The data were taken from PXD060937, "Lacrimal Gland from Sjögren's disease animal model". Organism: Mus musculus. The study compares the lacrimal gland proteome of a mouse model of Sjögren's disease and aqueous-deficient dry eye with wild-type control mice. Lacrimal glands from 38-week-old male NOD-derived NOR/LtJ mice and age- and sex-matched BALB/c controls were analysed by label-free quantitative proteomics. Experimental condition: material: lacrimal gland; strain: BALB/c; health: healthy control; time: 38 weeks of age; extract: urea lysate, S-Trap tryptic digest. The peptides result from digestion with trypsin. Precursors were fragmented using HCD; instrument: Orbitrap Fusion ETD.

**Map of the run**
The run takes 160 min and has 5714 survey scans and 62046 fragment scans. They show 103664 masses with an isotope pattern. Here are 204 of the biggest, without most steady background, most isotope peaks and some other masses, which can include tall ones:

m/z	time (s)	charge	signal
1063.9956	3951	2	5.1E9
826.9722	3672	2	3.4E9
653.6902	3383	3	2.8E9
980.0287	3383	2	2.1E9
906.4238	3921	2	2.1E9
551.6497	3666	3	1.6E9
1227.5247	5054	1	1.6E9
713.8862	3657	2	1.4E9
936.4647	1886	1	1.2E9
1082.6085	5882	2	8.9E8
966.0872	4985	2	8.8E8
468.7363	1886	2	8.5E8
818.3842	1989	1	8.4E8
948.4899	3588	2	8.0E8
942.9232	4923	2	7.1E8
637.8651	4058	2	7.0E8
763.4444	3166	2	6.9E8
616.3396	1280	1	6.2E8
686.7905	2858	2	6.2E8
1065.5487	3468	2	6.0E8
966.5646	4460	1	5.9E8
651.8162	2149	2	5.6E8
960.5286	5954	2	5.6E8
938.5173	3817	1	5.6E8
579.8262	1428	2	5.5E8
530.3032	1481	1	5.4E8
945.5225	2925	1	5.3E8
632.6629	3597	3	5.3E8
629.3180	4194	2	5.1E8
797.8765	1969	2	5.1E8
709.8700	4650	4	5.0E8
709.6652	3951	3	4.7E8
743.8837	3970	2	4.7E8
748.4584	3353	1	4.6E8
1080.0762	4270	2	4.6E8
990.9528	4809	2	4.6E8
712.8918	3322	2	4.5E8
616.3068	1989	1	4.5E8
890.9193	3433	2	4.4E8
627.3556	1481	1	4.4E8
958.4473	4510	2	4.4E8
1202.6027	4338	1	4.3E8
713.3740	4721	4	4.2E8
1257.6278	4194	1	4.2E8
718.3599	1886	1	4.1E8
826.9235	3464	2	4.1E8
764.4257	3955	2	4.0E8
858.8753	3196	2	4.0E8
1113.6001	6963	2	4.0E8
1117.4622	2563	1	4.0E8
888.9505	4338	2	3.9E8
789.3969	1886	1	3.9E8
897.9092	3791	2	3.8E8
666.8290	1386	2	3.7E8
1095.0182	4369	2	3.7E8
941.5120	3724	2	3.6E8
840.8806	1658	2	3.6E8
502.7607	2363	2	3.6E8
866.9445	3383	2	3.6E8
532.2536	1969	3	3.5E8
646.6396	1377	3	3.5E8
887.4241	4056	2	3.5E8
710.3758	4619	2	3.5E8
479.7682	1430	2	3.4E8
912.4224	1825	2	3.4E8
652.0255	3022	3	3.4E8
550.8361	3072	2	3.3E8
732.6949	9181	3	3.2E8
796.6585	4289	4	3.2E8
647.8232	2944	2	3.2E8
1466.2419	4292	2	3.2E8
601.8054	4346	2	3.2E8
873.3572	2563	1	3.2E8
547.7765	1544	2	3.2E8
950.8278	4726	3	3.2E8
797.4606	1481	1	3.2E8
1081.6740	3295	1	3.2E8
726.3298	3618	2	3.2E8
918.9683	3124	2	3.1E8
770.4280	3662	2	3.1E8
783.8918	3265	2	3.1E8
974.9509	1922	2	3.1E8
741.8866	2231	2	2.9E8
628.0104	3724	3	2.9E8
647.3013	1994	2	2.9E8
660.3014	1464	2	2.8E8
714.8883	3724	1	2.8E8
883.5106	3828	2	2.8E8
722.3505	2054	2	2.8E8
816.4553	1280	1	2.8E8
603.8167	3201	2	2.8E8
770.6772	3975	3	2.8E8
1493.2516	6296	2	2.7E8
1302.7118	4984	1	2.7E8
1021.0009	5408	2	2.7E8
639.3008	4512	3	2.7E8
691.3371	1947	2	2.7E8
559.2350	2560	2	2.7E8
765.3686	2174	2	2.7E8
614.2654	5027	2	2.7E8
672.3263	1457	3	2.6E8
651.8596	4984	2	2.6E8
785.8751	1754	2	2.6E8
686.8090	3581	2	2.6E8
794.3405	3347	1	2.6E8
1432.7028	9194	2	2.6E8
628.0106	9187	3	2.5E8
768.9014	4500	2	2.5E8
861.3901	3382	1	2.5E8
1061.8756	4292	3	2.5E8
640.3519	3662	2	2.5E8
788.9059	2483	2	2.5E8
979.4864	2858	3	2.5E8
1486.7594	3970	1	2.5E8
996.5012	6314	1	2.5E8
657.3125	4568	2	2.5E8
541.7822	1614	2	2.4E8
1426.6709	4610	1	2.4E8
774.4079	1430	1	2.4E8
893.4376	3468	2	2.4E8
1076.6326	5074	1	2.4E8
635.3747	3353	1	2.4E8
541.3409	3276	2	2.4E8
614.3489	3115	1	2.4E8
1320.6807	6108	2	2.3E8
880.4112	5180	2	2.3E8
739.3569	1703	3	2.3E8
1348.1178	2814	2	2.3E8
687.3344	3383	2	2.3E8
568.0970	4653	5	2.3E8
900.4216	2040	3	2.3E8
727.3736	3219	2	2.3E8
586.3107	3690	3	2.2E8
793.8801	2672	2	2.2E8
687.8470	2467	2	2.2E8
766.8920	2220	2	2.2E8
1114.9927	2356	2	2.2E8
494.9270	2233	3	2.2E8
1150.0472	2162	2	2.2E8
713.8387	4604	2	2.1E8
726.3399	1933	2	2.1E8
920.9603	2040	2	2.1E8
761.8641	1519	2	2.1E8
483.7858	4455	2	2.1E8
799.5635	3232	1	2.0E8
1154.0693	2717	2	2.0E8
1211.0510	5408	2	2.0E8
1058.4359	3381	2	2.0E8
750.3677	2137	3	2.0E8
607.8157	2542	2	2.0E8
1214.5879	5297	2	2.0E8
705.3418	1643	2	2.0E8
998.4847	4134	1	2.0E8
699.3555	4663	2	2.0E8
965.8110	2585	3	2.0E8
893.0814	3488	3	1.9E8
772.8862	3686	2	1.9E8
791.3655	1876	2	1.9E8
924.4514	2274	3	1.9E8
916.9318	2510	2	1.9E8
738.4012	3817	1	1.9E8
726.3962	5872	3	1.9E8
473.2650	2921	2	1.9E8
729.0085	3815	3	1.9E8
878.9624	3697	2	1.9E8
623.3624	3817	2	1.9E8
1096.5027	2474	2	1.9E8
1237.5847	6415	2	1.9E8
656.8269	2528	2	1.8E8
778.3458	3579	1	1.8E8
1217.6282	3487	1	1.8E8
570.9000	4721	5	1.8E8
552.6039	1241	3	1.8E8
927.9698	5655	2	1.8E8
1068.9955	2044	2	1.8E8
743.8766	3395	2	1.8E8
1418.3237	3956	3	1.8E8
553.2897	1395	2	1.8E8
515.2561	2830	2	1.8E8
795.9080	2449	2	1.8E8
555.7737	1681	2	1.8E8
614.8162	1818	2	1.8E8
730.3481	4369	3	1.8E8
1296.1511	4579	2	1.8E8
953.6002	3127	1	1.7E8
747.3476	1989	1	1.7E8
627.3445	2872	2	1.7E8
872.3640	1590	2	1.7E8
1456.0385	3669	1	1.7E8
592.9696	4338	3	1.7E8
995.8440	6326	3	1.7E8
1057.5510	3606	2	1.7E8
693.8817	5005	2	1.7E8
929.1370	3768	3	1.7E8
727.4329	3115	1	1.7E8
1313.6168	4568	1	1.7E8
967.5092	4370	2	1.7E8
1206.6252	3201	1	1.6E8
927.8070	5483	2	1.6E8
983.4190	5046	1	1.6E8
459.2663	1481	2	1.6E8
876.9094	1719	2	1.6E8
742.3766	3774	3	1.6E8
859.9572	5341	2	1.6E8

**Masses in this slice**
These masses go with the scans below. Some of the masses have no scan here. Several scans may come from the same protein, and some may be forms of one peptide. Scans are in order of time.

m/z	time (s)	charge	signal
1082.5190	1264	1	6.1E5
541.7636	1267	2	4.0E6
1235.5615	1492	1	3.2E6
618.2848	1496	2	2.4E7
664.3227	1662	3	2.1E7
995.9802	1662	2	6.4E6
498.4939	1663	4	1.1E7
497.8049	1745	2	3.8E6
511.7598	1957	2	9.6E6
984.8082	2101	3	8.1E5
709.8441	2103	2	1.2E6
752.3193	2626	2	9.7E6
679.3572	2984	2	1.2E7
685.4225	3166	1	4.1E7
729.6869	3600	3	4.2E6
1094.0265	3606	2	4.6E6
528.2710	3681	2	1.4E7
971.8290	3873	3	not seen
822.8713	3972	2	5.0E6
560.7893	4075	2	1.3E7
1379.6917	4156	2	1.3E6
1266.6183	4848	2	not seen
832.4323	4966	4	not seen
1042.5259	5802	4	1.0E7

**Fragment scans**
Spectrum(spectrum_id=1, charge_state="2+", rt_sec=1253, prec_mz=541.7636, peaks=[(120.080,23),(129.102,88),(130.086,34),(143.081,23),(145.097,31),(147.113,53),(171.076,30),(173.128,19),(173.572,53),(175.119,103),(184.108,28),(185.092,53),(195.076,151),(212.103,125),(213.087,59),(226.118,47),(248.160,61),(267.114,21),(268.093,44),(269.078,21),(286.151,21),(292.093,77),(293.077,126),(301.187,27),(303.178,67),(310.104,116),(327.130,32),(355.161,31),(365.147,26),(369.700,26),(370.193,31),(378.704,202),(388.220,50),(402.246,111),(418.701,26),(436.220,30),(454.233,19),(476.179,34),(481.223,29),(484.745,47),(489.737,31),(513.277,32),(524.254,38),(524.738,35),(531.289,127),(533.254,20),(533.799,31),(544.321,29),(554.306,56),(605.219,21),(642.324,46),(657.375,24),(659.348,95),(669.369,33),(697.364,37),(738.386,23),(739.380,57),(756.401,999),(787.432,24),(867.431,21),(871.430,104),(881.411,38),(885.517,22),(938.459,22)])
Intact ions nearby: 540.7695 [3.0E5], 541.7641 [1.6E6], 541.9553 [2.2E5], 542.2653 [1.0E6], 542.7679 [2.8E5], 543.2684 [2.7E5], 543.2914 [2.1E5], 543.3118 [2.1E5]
Leading candidate: NPDPQEVQR, probability 99%
Source protein: Exocrine gland-secreted peptide 1 (Esp1, Q3LHH8)
Explained peaks: y(1)+ at 175.119, a(2)+ at 184.108, internal PD-CO at 185.092, b(2)-NH3+ at 195.076, b(2)+ at 212.103, internal PD at 213.087, internal PQ at 226.118, y(2)-NH3+ at 286.151, y(2)+ at 303.178, b(3)-NH3+ at 310.104, b(3)+ at 327.130, internal PQE at 355.161, y(6)-H2O++ at 369.700, y(6)-NH3++ at 370.193, y(6)++ at 378.704, y(3)+ at 402.246, y(7)++ at 436.220, internal PQEV at 454.233, y(8)++ at 484.745, y(4)-H2O+ at 513.277, y(4)+ at 531.289, prec-NH3++ at 533.254, y(5)-NH3+ at 642.324, y(5)+ at 659.348, y(6)-H2O+ at 738.386, y(6)-NH3+ at 739.380, y(6)+ at 756.401, y(7)+ at 871.430

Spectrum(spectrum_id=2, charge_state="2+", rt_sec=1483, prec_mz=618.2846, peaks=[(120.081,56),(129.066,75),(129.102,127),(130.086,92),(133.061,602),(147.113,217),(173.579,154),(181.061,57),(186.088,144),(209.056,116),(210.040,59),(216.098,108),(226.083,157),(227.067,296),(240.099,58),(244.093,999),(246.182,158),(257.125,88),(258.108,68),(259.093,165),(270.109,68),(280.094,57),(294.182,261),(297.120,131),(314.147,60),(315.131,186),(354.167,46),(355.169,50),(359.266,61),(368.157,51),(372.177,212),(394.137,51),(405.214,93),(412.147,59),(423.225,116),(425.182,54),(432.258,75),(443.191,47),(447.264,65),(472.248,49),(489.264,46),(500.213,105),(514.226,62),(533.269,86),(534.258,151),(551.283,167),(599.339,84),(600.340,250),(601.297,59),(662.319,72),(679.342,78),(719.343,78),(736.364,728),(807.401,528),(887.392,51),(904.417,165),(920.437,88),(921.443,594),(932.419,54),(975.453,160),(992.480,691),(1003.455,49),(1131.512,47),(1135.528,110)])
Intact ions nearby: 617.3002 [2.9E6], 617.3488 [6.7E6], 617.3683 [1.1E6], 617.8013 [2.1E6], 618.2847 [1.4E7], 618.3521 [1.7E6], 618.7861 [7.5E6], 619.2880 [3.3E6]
Leading candidate: DQANAGQQEFK, probability 99%
Source protein: Exocrine gland-secreted peptide 1 (Esp1, Q3LHH8)
Explained peaks: Imm-F at 120.081, internal AG at 129.066, y(1)-H2O+ at 129.102, y(1)-NH3+ at 130.086, y(1)+ at 147.113, internal AN at 186.088, a(2)+ at 216.098, b(2)-H2O+ at 226.083, b(2)-NH3+ at 227.067, internal QE-H2O at 240.099, b(2)+ at 244.093, internal QQ at 257.125, internal QE at 258.108, y(2)+ at 294.182, b(3)-H2O+ at 297.120, internal QAN at 314.147, b(3)+ at 315.131, y(3)-H2O+ at 405.214, b(4)-NH3+ at 412.147, y(3)+ at 423.225, internal GQQE at 443.191, b(5)+ at 500.213, y(4)-H2O+ at 533.269, y(4)-NH3+ at 534.258, y(4)+ at 551.283, y(5)-NH3+ at 662.319, y(5)+ at 679.342, y(6)-NH3+ at 719.343, y(6)+ at 736.364, y(7)+ at 807.401, y(8)-NH3+ at 904.417, y(8)+ at 921.443, y(9)-NH3+ at 975.453, y(9)+ at 992.480

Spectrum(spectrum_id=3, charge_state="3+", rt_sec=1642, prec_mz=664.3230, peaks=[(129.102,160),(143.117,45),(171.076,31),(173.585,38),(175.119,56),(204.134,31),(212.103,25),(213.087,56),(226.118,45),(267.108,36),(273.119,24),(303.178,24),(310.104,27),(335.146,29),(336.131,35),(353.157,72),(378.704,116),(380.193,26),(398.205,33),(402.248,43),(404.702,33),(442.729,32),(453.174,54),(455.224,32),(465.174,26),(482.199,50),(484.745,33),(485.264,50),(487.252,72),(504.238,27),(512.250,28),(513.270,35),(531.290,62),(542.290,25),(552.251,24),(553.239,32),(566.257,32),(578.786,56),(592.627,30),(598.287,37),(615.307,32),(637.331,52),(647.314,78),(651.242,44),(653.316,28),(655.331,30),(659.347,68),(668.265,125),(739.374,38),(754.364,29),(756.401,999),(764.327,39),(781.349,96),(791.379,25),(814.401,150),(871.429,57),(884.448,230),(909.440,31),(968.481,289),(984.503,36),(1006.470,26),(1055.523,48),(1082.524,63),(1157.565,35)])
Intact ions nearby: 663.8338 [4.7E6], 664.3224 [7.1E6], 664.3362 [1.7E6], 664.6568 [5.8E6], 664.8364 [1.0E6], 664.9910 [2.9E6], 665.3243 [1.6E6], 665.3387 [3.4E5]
Relative to scan 1, the neutral mass is about 908.43 Da heavier. The peaks in common include scan 1's y(2)+, y(3)+, y(4)+, y(5)+, y(6)+, y(6)++, y(7)+ and y(8)++.
Leading candidate: TNHEADLKNPDPQEVQR, probability 99%
Source protein: Exocrine gland-secreted peptide 1 (Esp1, Q3LHH8)
Explained peaks: y(1)+ at 175.119, internal NP at 212.103, internal PD at 213.087, internal PQ at 226.118, internal HE at 267.108, y(2)+ at 303.178, b(3)-H2O+ at 335.146, b(3)-NH3+ at 336.131, b(3)+ at 353.157, y(6)++ at 378.704, y(3)+ at 402.248, internal HEAD at 453.174, b(8)++ at 455.224, b(4)-NH3+ at 465.174, b(4)+ at 482.199, y(8)++ at 484.745, b(9)++ at 512.250, y(4)+ at 531.290, b(5)+ at 553.239, y(15)+++ at 592.627, b(6)-NH3+ at 651.242, y(5)+ at 659.347, b(6)+ at 668.265, y(6)-NH3+ at 739.374, y(6)+ at 756.401, b(7)-NH3+ at 764.327, b(7)+ at 781.349, y(7)+ at 871.429, b(8)+ at 909.440, y(8)+ at 968.481, b(9)-NH3+ at 1006.470, y(9)+ at 1082.524

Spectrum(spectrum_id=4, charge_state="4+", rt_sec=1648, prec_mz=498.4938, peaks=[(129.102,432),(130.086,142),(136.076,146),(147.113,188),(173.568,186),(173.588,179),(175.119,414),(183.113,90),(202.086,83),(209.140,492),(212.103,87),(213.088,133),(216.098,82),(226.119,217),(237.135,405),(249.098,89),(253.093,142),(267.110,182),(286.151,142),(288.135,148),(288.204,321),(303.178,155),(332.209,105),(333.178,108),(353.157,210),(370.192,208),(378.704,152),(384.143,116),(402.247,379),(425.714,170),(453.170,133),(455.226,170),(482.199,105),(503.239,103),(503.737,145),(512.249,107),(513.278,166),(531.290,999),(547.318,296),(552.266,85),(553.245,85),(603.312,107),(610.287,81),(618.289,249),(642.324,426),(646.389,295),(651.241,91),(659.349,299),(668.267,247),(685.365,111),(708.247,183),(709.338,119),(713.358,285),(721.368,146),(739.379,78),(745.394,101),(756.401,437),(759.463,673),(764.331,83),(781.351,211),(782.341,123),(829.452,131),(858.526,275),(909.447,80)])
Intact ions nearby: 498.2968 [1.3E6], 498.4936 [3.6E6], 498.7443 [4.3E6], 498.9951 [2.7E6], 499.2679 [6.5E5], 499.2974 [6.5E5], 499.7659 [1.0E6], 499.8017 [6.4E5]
The same neutral mass as scan 3, at another charge and at about the same time. Shared peaks include scan 3's b(9)++, y(1)+, y(2)+, y(3)+, y(4)+, y(5)+, y(6)+ and y(6)++.
Leading candidate: TNHEADLKNPDPQEVQR, probability 99%
Source protein: Exocrine gland-secreted peptide 1 (Esp1, Q3LHH8)
Explained peaks: y(1)+ at 175.119, internal NP at 212.103, internal PD at 213.088, b(2)+ at 216.098, internal PQ at 226.119, internal HE-H2O at 249.098, internal HE at 267.110, y(2)-NH3+ at 286.151, y(2)+ at 303.178, b(3)+ at 353.157, y(6)-NH3++ at 370.192, y(6)++ at 378.704, y(3)+ at 402.247, b(8)++ at 455.226, b(4)+ at 482.199, b(9)-H2O++ at 503.239, b(9)-NH3++ at 503.737, b(9)++ at 512.249, y(4)-H2O+ at 513.278, y(4)+ at 531.290, b(10)-NH3++ at 552.266, b(5)+ at 553.245, b(11)++ at 618.289, y(5)-NH3+ at 642.324, b(6)-NH3+ at 651.241, y(5)+ at 659.349, b(6)+ at 668.267, y(6)-NH3+ at 739.379, y(6)+ at 756.401, b(7)-NH3+ at 764.331, b(7)+ at 781.351, b(8)+ at 909.447

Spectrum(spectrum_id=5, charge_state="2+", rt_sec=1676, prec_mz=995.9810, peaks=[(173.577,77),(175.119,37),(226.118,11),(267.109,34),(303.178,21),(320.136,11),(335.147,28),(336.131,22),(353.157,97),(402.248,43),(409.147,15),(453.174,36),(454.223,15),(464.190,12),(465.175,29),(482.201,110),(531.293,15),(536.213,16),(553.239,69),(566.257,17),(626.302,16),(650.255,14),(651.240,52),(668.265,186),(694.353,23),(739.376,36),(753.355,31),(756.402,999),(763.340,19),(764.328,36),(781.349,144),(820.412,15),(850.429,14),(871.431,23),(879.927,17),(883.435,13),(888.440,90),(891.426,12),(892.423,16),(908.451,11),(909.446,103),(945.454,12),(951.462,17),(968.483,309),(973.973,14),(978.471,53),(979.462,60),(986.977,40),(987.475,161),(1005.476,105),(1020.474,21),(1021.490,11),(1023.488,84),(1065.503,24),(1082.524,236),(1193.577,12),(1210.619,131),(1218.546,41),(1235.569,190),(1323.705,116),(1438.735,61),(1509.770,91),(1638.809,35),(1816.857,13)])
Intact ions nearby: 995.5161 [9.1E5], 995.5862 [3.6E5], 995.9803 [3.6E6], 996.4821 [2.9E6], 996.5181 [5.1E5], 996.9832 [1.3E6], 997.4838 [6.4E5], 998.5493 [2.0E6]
The same neutral mass as scan 3, at another charge. The peaks in common include that scan's y(1)+, y(2)+, y(3)+, y(4)+, y(6)+, y(7)+, y(8)+ and y(9)+.
Leading candidate: TNHEADLKNPDPQEVQR, probability 99%
Source protein: Exocrine gland-secreted peptide 1 (Esp1, Q3LHH8)
Explained peaks: y(1)+ at 175.119, internal PQ at 226.118, internal HE at 267.109, y(2)+ at 303.178, b(3)-H2O+ at 335.147, b(3)-NH3+ at 336.131, b(3)+ at 353.157, y(3)+ at 402.248, internal HEAD at 453.174, b(4)-H2O+ at 464.190, b(4)-NH3+ at 465.175, b(4)+ at 482.201, y(4)+ at 531.293, b(5)-NH3+ at 536.213, b(5)+ at 553.239, b(6)-H2O+ at 650.255, b(6)-NH3+ at 651.240, b(6)+ at 668.265, y(6)-NH3+ at 739.376, a(7)+ at 753.355, y(6)+ at 756.402, b(7)-H2O+ at 763.340, b(7)-NH3+ at 764.328, b(7)+ at 781.349, y(7)+ at 871.431, y(15)-NH3++ at 879.927, y(15)++ at 888.440, b(8)-H2O+ at 891.426, b(8)-NH3+ at 892.423, b(8)+ at 909.446, y(16)++ at 945.454, y(8)-NH3+ at 951.462, y(8)+ at 968.483, prec-H2O++ at 986.977, prec-NH3++ at 987.475, b(9)-H2O+ at 1005.476, b(9)+ at 1023.488, y(9)-NH3+ at 1065.503, y(9)+ at 1082.524, y(10)+ at 1210.619, b(11)-NH3+ at 1218.546, b(11)+ at 1235.569, y(11)+ at 1323.705, y(12)+ at 1438.735, y(13)+ at 1509.770, y(14)+ at 1638.809, b(16)+ at 1816.857

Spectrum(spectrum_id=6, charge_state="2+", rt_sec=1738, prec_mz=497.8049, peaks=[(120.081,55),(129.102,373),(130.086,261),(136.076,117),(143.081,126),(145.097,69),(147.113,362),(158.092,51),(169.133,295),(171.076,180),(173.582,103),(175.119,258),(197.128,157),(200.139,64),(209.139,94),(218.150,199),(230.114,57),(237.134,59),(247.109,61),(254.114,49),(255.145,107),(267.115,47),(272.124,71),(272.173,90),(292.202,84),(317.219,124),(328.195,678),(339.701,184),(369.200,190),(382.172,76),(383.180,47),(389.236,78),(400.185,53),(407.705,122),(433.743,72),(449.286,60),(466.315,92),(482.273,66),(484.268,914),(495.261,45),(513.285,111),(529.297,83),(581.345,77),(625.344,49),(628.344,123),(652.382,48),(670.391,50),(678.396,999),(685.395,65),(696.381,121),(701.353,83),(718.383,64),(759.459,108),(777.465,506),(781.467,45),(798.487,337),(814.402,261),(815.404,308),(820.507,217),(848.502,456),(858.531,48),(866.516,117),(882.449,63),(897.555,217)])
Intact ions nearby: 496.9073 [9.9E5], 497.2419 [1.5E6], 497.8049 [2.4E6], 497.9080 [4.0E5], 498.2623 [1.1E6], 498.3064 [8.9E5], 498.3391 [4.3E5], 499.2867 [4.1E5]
Leading candidate: PVIRPDVAK, probability 99%
Source protein: Propionyl-CoA carboxylase alpha chain, mitochondrial (Pcca, Q91ZA3)
Explained peaks: y(1)-H2O+ at 129.102, y(1)-NH3+ at 130.086, y(1)+ at 147.113, a(2)+ at 169.133, b(2)+ at 197.128, y(2)-H2O+ at 200.139, y(2)+ at 218.150, b(3)-H2O+ at 292.202, y(3)+ at 317.219, b(6)++ at 339.701, b(7)++ at 389.236, b(4)+ at 466.315, internal IRPD at 482.273, y(5)+ at 529.297, b(6)+ at 678.396, y(6)+ at 685.395, b(7)-H2O+ at 759.459, b(7)+ at 777.465, y(7)+ at 798.487, a(8)+ at 820.507, b(8)+ at 848.502, y(8)+ at 897.555

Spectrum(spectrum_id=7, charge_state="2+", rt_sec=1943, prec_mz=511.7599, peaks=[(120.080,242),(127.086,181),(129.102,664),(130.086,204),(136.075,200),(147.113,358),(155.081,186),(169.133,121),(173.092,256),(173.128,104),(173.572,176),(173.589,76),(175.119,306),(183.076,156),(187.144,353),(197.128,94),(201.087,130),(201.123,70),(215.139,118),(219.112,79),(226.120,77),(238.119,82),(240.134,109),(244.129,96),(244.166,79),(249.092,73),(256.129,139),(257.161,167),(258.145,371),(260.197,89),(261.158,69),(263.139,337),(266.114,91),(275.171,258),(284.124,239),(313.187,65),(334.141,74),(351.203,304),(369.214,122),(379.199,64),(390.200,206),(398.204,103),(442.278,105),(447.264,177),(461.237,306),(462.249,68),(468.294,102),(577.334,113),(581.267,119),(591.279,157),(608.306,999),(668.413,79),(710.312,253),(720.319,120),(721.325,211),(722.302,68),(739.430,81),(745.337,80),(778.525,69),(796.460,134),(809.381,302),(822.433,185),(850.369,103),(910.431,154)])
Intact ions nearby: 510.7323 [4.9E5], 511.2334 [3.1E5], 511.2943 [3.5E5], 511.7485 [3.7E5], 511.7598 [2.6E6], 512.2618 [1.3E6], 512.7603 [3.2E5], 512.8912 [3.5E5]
Leading candidate: EATIFADQK, probability 99%
Source protein: Exocrine gland-secreted peptide 1 (Esp1, Q3LHH8)
Explained peaks: Imm-F at 120.080, y(1)-H2O+ at 129.102, y(1)-NH3+ at 130.086, y(1)+ at 147.113, a(2)+ at 173.092, b(2)-H2O+ at 183.076, b(2)+ at 201.087, y(2)-H2O+ at 257.161, y(2)-NH3+ at 258.145, y(2)+ at 275.171, b(3)-H2O+ at 284.124, internal FAD at 334.141, y(3)+ at 390.200, y(4)+ at 461.237, y(5)-NH3+ at 591.279, y(5)+ at 608.306, y(7)+ at 822.433

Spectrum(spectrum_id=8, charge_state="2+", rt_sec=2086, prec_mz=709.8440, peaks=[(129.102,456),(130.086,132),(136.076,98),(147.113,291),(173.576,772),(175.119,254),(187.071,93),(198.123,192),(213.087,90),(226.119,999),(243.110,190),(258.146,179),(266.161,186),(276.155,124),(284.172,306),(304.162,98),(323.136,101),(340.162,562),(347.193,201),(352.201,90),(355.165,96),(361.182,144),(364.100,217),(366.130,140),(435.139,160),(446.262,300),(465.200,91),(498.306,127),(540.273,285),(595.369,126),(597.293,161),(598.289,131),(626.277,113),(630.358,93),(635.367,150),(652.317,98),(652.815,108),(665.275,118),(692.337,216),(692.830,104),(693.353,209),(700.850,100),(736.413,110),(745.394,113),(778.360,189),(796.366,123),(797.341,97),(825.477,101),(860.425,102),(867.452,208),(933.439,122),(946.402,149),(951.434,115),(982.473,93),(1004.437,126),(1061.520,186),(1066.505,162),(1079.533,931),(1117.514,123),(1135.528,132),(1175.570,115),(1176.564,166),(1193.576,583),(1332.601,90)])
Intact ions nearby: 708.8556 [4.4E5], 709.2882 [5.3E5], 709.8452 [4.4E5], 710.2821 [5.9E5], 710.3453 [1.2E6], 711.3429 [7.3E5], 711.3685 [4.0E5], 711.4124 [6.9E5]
Leading candidate: PQNPDMTHTIHK, probability 99%
Source protein: Endoplasmic reticulum-Golgi intermediate compartment protein 1 (Ergic1, Q9DC16)
Explained peaks: y(1)-H2O+ at 129.102, y(1)-NH3+ at 130.086, y(1)+ at 147.113, a(2)+ at 198.123, internal PD at 213.087, b(2)+ at 226.119, internal QN at 243.110, y(2)-H2O+ at 266.161, y(2)+ at 284.172, b(3)-NH3+ at 323.136, b(3)+ at 340.162, internal HTI at 352.201, y(4)+ at 498.306, y(9)++ at 540.273, y(10)++ at 597.293, y(5)+ at 635.367, y(11)-H2O++ at 652.317, y(11)-NH3++ at 652.815, b(6)-H2O+ at 665.275, prec-H2O++ at 700.850, y(6)+ at 736.413, y(7)+ at 867.452, y(8)+ at 982.473, b(9)-H2O+ at 1004.437, y(9)-H2O+ at 1061.520, y(9)+ at 1079.533, b(10)-H2O+ at 1117.514, b(10)+ at 1135.528, y(10)-H2O+ at 1175.570, y(10)-NH3+ at 1176.564, y(10)+ at 1193.576

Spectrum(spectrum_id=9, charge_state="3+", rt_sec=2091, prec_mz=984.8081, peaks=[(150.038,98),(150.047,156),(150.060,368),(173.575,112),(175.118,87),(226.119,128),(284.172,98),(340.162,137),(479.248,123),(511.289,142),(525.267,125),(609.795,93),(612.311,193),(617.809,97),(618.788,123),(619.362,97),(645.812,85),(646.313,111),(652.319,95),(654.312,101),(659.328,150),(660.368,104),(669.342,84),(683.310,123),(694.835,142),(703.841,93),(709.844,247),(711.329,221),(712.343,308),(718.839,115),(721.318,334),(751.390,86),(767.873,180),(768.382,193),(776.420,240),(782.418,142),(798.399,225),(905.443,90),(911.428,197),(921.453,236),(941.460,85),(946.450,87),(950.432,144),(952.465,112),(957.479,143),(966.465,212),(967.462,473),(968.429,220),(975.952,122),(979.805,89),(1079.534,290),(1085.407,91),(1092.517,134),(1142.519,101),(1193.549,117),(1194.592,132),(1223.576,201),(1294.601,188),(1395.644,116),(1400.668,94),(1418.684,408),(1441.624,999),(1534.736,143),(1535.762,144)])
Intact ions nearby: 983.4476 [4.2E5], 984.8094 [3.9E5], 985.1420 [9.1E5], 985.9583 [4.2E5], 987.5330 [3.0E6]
Leading candidate: VPGNFHVSTHSATAQPQNPDMTHTIHK, probability 90%
Source protein: Endoplasmic reticulum-Golgi intermediate compartment protein 1 (Ergic1, Q9DC16)
Explained peaks: y(2)+ at 284.172, internal PQN at 340.162, b(12)++ at 617.809, b(6)+ at 652.319, b(13)-H2O++ at 659.328, b(14)-H2O++ at 694.835, b(14)++ at 703.841, y(12)++ at 709.844, b(7)+ at 751.390, b(15)++ at 767.873, b(9)-H2O+ at 921.453, y(9)+ at 1079.534, y(20)-H2O++ at 1092.517, y(12)-H2O+ at 1400.668, y(12)+ at 1418.684, b(15)+ at 1534.736

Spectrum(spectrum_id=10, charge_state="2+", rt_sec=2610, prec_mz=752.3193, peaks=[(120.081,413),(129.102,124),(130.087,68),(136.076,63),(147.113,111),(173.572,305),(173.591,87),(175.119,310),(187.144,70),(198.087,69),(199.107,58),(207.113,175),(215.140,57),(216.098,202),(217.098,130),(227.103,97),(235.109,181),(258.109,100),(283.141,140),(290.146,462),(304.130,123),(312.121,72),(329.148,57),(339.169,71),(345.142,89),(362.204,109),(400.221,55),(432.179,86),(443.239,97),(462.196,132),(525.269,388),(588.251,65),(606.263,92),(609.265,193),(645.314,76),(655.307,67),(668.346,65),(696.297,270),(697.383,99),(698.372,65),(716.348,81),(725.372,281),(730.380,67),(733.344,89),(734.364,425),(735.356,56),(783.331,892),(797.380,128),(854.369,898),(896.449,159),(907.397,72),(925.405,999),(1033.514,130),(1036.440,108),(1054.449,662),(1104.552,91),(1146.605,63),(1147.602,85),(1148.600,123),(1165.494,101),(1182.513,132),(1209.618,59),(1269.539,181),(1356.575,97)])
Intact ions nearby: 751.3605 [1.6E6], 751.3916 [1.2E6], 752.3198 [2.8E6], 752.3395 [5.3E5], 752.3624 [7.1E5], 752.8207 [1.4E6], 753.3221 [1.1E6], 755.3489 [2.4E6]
Leading candidate: FSSQEAASSFGDDR, probability 99%
Source protein: Propionyl-CoA carboxylase alpha chain, mitochondrial (Pcca, Q91ZA3)
Explained peaks: Imm-F at 120.081, y(1)+ at 175.119, internal SQ-H2O at 198.087, a(2)+ at 207.113, internal SQ at 216.098, b(2)-H2O+ at 217.098, b(2)+ at 235.109, internal QE at 258.109, y(2)+ at 290.146, b(3)-H2O+ at 304.130, internal QEA at 329.148, internal SQE at 345.142, y(4)+ at 462.196, y(5)+ at 609.265, y(6)+ at 696.297, y(7)+ at 783.331, y(8)+ at 854.369, y(9)-H2O+ at 907.397, y(9)+ at 925.405, y(10)-H2O+ at 1036.440, y(10)+ at 1054.449, y(11)+ at 1182.513, y(12)+ at 1269.539, y(13)+ at 1356.575

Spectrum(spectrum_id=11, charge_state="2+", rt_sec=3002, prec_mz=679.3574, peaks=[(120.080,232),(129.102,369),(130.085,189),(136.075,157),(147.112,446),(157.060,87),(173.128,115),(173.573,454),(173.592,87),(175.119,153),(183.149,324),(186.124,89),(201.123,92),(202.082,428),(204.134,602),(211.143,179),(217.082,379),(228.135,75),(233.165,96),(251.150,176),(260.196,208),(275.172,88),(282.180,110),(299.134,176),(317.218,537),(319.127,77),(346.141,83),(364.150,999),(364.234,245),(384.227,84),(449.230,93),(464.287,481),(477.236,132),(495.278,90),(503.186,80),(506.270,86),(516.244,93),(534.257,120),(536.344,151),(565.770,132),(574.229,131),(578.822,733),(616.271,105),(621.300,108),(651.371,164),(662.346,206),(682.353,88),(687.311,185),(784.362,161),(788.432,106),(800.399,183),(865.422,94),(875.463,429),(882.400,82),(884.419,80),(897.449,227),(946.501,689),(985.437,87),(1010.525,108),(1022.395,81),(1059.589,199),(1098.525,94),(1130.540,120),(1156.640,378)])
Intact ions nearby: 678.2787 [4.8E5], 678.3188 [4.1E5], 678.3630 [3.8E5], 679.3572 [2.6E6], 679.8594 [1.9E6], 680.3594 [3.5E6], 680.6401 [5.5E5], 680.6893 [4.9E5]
Leading candidate: SNPLASHDYILK, probability 99%
Source protein: Endoplasmic reticulum-Golgi intermediate compartment protein 1 (Ergic1, Q9DC16)
Explained peaks: y(1)-H2O+ at 129.102, y(1)-NH3+ at 130.085, Imm-Y at 136.075, y(1)+ at 147.112, b(2)+ at 202.082, y(2)+ at 260.196, internal PLA at 282.180, b(3)+ at 299.134, internal SHDY at 503.186, internal PLASH at 506.270, y(4)+ at 536.344, y(10)++ at 578.822, internal PLASHD at 621.300, y(5)+ at 651.371, y(6)+ at 788.432, y(7)+ at 875.463, y(8)+ at 946.501, b(9)+ at 985.437, y(9)+ at 1059.589, b(10)+ at 1098.525, y(10)+ at 1156.640

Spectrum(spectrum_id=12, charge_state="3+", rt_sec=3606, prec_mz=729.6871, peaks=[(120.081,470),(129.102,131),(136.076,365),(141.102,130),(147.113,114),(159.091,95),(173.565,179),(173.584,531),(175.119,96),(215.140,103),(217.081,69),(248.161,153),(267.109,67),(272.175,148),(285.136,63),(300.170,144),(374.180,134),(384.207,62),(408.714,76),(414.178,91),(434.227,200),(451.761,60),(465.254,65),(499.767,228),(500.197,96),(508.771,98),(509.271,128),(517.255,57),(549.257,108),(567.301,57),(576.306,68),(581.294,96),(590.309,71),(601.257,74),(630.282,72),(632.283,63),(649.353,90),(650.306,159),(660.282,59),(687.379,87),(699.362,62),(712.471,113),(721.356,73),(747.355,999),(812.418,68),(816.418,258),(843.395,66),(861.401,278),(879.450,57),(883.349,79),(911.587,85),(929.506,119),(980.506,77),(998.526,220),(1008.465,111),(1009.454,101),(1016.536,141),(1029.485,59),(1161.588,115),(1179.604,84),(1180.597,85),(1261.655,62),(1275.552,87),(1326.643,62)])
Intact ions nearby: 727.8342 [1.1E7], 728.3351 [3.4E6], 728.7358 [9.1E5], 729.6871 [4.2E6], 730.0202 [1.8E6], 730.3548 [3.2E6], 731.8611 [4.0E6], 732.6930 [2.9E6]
Leading candidate: LWLHHELSYFNPTDGETK, probability 99%
Source protein: Androgen-binding protein (Scgb2b3, D2XZ38)
Explained peaks: Imm-F at 120.081, y(1)-H2O+ at 129.102, Imm-Y at 136.076, y(1)+ at 147.113, Imm-W at 159.091, internal TD at 217.081, y(2)+ at 248.161, internal HE at 267.109, a(2)+ at 272.175, b(2)+ at 300.170, y(7)++ at 374.180, b(6)++ at 408.714, y(4)+ at 434.227, b(7)++ at 465.254, b(8)-H2O++ at 499.767, b(8)++ at 508.771, internal LHHE at 517.255, y(5)+ at 549.257, b(9)-H2O++ at 581.294, b(9)++ at 590.309, y(6)-H2O+ at 632.283, y(6)+ at 650.306, b(5)+ at 687.379, y(7)+ at 747.355, b(6)+ at 816.418, y(8)-H2O+ at 843.395, y(8)+ at 861.401, b(7)+ at 929.506, b(8)-H2O+ at 998.526, y(9)+ at 1008.465, b(8)+ at 1016.536, b(9)-H2O+ at 1161.588, b(9)+ at 1179.604, b(9)+ M+1 at 1180.597, b(10)+ at 1326.643

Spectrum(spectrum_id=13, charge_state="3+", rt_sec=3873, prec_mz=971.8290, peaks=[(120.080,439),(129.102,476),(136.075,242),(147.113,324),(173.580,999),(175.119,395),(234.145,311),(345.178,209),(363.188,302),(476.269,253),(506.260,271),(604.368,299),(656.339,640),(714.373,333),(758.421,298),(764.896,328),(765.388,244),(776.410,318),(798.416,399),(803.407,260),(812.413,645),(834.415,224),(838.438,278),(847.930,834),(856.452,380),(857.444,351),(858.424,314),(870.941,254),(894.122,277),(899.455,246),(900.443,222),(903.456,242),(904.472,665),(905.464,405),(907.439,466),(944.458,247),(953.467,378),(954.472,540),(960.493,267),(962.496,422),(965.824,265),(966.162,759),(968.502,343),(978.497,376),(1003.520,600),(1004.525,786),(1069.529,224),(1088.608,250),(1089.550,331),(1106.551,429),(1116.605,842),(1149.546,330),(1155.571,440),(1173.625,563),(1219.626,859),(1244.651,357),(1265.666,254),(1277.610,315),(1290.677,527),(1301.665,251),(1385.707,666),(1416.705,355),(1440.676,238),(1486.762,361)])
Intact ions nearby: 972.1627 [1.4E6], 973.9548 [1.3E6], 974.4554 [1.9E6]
Leading candidate: RLAAEDVTFIGPDTHAIQAMGDKIESK, probability 99%
Source protein: Propionyl-CoA carboxylase alpha chain, mitochondrial (Pcca, Q91ZA3)
Explained peaks: Imm-F at 120.080, y(1)-H2O+ at 129.102, y(1)+ at 147.113, y(2)+ at 234.145, y(3)-H2O+ at 345.178, y(3)+ at 363.188, y(4)+ at 476.269, y(5)+ at 604.368, b(6)+ at 656.339, y(13)++ at 714.373, y(14)++ at 764.896, y(7)+ at 776.410, b(15)-H2O++ at 803.407, b(15)++ at 812.413, b(8)-H2O+ at 838.438, b(16)++ at 847.930, b(8)+ at 856.452, y(24)+++ at 858.424, y(16)++ at 870.941, y(17)++ at 899.455, b(17)++ at 904.472, y(9)-H2O+ at 960.493, prec-H2O+++ at 965.824, prec-NH3+++ at 966.162, b(18)++ at 968.502, y(9)+ at 978.497, b(9)+ at 1003.520, b(20)++ at 1069.529, a(10)+ at 1088.608, b(21)-NH3++ at 1089.550, y(10)+ at 1106.551, b(10)+ at 1116.605, b(22)++ at 1155.571, b(11)+ at 1173.625, y(11)+ at 1219.626, y(12)+ at 1290.677, b(13)+ at 1385.707, b(14)+ at 1486.762

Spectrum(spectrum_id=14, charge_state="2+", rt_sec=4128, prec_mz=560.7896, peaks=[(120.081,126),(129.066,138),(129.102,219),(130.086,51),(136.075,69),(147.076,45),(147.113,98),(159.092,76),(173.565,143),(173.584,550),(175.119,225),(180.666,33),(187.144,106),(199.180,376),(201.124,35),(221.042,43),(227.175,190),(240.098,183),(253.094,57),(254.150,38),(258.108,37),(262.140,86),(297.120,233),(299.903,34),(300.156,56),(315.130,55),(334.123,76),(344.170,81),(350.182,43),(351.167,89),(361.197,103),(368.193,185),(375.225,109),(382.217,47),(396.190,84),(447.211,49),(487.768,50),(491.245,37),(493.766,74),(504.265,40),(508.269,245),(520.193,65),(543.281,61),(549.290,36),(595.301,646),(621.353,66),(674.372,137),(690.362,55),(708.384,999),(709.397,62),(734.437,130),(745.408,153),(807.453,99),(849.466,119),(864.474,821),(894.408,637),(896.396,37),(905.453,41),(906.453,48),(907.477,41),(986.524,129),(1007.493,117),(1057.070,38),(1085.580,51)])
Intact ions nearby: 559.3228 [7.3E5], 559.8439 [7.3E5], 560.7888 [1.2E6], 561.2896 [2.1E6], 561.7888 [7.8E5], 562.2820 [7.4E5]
Leading candidate: ILC(+45.99)ALGELDK, probability 99%
Source protein: Exocrine gland-secreted peptide 1 (Esp1, Q3LHH8)
Explained peaks: y(1)-H2O+ at 129.102, y(1)-NH3+ at 130.086, y(1)+ at 147.113, a(2)+ at 199.180, b(2)+ at 227.175, y(2)+ at 262.140, internal LGE at 300.156, internal LC(+45.99)A at 334.123, y(3)+ at 375.225, b(4)+ at 447.211, y(4)+ at 504.265, y(5)-H2O+ at 543.281, y(6)+ at 674.372, y(7)+ at 745.408, y(8)+ at 894.408, y(9)+ at 1007.493
Looks chimeric with: EQGVLSFWR (2+, m/z 561.29): y(1)+ at 175.119, b(2)+ at 258.108, b(3)+ at 315.130, y(2)+ at 361.197, y(3)+ at 508.269, y(4)+ at 595.301, y(5)+ at 708.384, y(6)+ at 807.453, y(7)+ at 864.474

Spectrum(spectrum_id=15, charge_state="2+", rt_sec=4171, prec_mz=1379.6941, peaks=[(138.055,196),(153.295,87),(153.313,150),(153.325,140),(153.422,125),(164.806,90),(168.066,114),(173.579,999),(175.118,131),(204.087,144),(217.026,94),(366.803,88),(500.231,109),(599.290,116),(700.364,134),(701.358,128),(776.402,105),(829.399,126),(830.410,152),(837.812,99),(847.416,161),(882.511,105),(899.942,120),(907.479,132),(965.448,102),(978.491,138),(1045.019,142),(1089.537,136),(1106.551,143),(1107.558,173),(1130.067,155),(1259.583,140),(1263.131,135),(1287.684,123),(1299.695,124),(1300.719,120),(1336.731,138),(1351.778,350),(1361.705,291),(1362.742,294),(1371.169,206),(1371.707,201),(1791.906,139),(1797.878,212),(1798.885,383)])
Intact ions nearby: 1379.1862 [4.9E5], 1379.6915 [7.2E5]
Leading candidate: LAAEDVTFIGPDTHAIQAMGDKIESK at M+1, probability 90%
Source protein: Propionyl-CoA carboxylase alpha chain, mitochondrial (Pcca, Q91ZA3)
Explained peaks: b(5)+ at 500.231, b(7)+ at 700.364, y(7)+ at 776.402, b(8)-H2O+ at 829.399, b(8)+ at 847.416, y(9)+ at 978.491, y(10)-NH3+ at 1089.537, y(10)+ at 1106.551, y(10)+ M+1 at 1107.558, y(17)+ at 1797.878, y(17)+ M+1 at 1798.885

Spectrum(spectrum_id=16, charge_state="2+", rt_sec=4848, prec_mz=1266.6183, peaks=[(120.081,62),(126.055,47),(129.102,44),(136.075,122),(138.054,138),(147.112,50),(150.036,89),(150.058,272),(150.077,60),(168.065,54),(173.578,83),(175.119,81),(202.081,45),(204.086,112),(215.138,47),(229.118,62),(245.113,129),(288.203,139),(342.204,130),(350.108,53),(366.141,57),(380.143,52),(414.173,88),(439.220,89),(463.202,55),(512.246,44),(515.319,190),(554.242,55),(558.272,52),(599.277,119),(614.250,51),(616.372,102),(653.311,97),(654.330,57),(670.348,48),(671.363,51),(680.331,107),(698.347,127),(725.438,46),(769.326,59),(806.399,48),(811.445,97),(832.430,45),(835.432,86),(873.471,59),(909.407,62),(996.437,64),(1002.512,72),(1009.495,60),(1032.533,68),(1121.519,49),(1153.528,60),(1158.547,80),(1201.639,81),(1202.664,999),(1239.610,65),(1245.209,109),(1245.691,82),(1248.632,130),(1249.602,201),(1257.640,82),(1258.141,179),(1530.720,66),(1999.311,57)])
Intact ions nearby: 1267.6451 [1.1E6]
Leading candidate: SSISHSVLSEMQMIEQETPLSAK, probability 90%
Source protein: ADP-ribosylation factor GTPase-activating protein 2 (Arfgap2, Q99K28)
Explained peaks: y(1)-H2O+ at 129.102, y(1)+ at 147.112, b(5)+ at 512.246, y(5)+ at 515.319, b(6)+ at 599.277, y(6)+ at 616.372, a(7)+ at 670.348, b(7)-H2O+ at 680.331, b(7)+ at 698.347, b(8)+ at 811.445, y(8)+ at 873.471, y(9)+ at 1002.512, b(10)-H2O+ at 1009.495, b(11)+ at 1158.547, b(14)+ at 1530.720

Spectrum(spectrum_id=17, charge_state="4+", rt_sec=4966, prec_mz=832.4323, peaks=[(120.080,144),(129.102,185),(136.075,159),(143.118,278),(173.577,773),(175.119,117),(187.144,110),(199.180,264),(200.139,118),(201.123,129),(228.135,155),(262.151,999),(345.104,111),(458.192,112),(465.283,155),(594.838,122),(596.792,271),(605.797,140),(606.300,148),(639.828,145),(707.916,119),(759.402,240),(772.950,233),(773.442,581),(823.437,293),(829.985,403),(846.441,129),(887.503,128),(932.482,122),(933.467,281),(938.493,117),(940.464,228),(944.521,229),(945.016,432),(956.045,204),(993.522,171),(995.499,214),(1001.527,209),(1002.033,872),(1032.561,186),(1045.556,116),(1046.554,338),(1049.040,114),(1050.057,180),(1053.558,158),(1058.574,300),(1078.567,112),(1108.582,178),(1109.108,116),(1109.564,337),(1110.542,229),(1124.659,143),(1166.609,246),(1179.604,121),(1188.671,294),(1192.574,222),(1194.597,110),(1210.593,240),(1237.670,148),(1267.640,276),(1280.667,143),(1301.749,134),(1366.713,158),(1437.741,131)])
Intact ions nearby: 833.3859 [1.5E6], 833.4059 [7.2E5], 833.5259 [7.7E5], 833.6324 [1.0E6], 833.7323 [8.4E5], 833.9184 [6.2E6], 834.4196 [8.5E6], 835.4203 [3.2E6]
Leading candidate: IITHPNFN(+0.98)GNTLDNDIM(+15.99)LIKLSSPATLNSR, probability 35% or something unlisted, probability 65%
Source protein: Trypsin (P00761, Sus scrofa), a common contaminant, if the peptide is right
Explained peaks: Imm-F at 120.080, y(1)+ at 175.119, a(2)+ at 199.180, y(2)+ at 262.151, internal DND at 345.104, internal LDND at 458.192, b(4)+ at 465.283, b(11)-H2O++ at 596.792, b(11)++ at 605.797, b(11)++ M+1 at 606.300, b(7)+ at 823.437, y(9)+ at 932.482, y(17)++ at 945.016, y(18)-H2O++ at 993.522, b(9)+ at 995.499, y(10)+ at 1045.556, y(19)-H2O++ at 1050.057, y(21)++ at 1166.609, b(11)-H2O+ at 1192.574, b(11)+ at 1210.593

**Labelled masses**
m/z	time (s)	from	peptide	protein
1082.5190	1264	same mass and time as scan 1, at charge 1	NPDPQEVQR	Esp1
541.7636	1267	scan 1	NPDPQEVQR	Esp1
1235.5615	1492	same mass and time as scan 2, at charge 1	DQANAGQQEFK	Esp1
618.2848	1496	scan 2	DQANAGQQEFK	Esp1
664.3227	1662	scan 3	TNHEADLKNPDPQEVQR	Esp1
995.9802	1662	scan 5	TNHEADLKNPDPQEVQR	Esp1
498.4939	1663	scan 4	TNHEADLKNPDPQEVQR	Esp1
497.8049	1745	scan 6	PVIRPDVAK	Pcca
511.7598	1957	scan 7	EATIFADQK	Esp1
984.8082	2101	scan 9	VPGNFHVSTHSATAQPQNPDMTHTIHK	Ergic1
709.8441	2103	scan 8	PQNPDMTHTIHK	Ergic1
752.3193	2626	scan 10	FSSQEAASSFGDDR	Pcca
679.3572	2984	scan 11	SNPLASHDYILK	Ergic1
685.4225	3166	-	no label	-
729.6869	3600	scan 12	LWLHHELSYFNPTDGETK	Scgb2b3
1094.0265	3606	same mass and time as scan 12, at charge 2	LWLHHELSYFNPTDGETK	Scgb2b3
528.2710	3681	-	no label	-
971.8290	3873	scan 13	RLAAEDVTFIGPDTHAIQAMGDKIESK	Pcca
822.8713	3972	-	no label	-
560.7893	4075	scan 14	ILC(+45.99)ALGELDK	Esp1
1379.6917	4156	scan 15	LAAEDVTFIGPDTHAIQAMGDKIESK at M+1	Pcca
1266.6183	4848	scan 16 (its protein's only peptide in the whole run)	SSISHSVLSEMQMIEQETPLSAK	Arfgap2 (rests on one peptide)
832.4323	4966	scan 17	IITHPNFN(+0.98)GNTLDNDIM(+15.99)LIKLSSPATLNSR (only a guess)	Trypsin (P00761) of Sus scrofa, a contaminant, if the peptide is right
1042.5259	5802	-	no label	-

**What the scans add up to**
- Scans 1, 2, 3, 4, 5, 7 and 14: 5 peptides of Exocrine gland-secreted peptide 1 (Esp1, Q3LHH8). These scans cover residues 31-56, 61-70 and 74-84 of its 102 residues.
- Scans 6, 10, 13 and 15: 4 peptides of Propionyl-CoA carboxylase alpha chain, mitochondrial (Pcca, Q91ZA3). These scans cover residues 151-177, 240-253 and 546-554 of its 724 residues.
- Scans 8, 9 and 11: 3 peptides of Endoplasmic reticulum-Golgi intermediate compartment protein 1 (Ergic1, Q9DC16). These scans cover residues 126-152 and 179-190 of its 290 residues.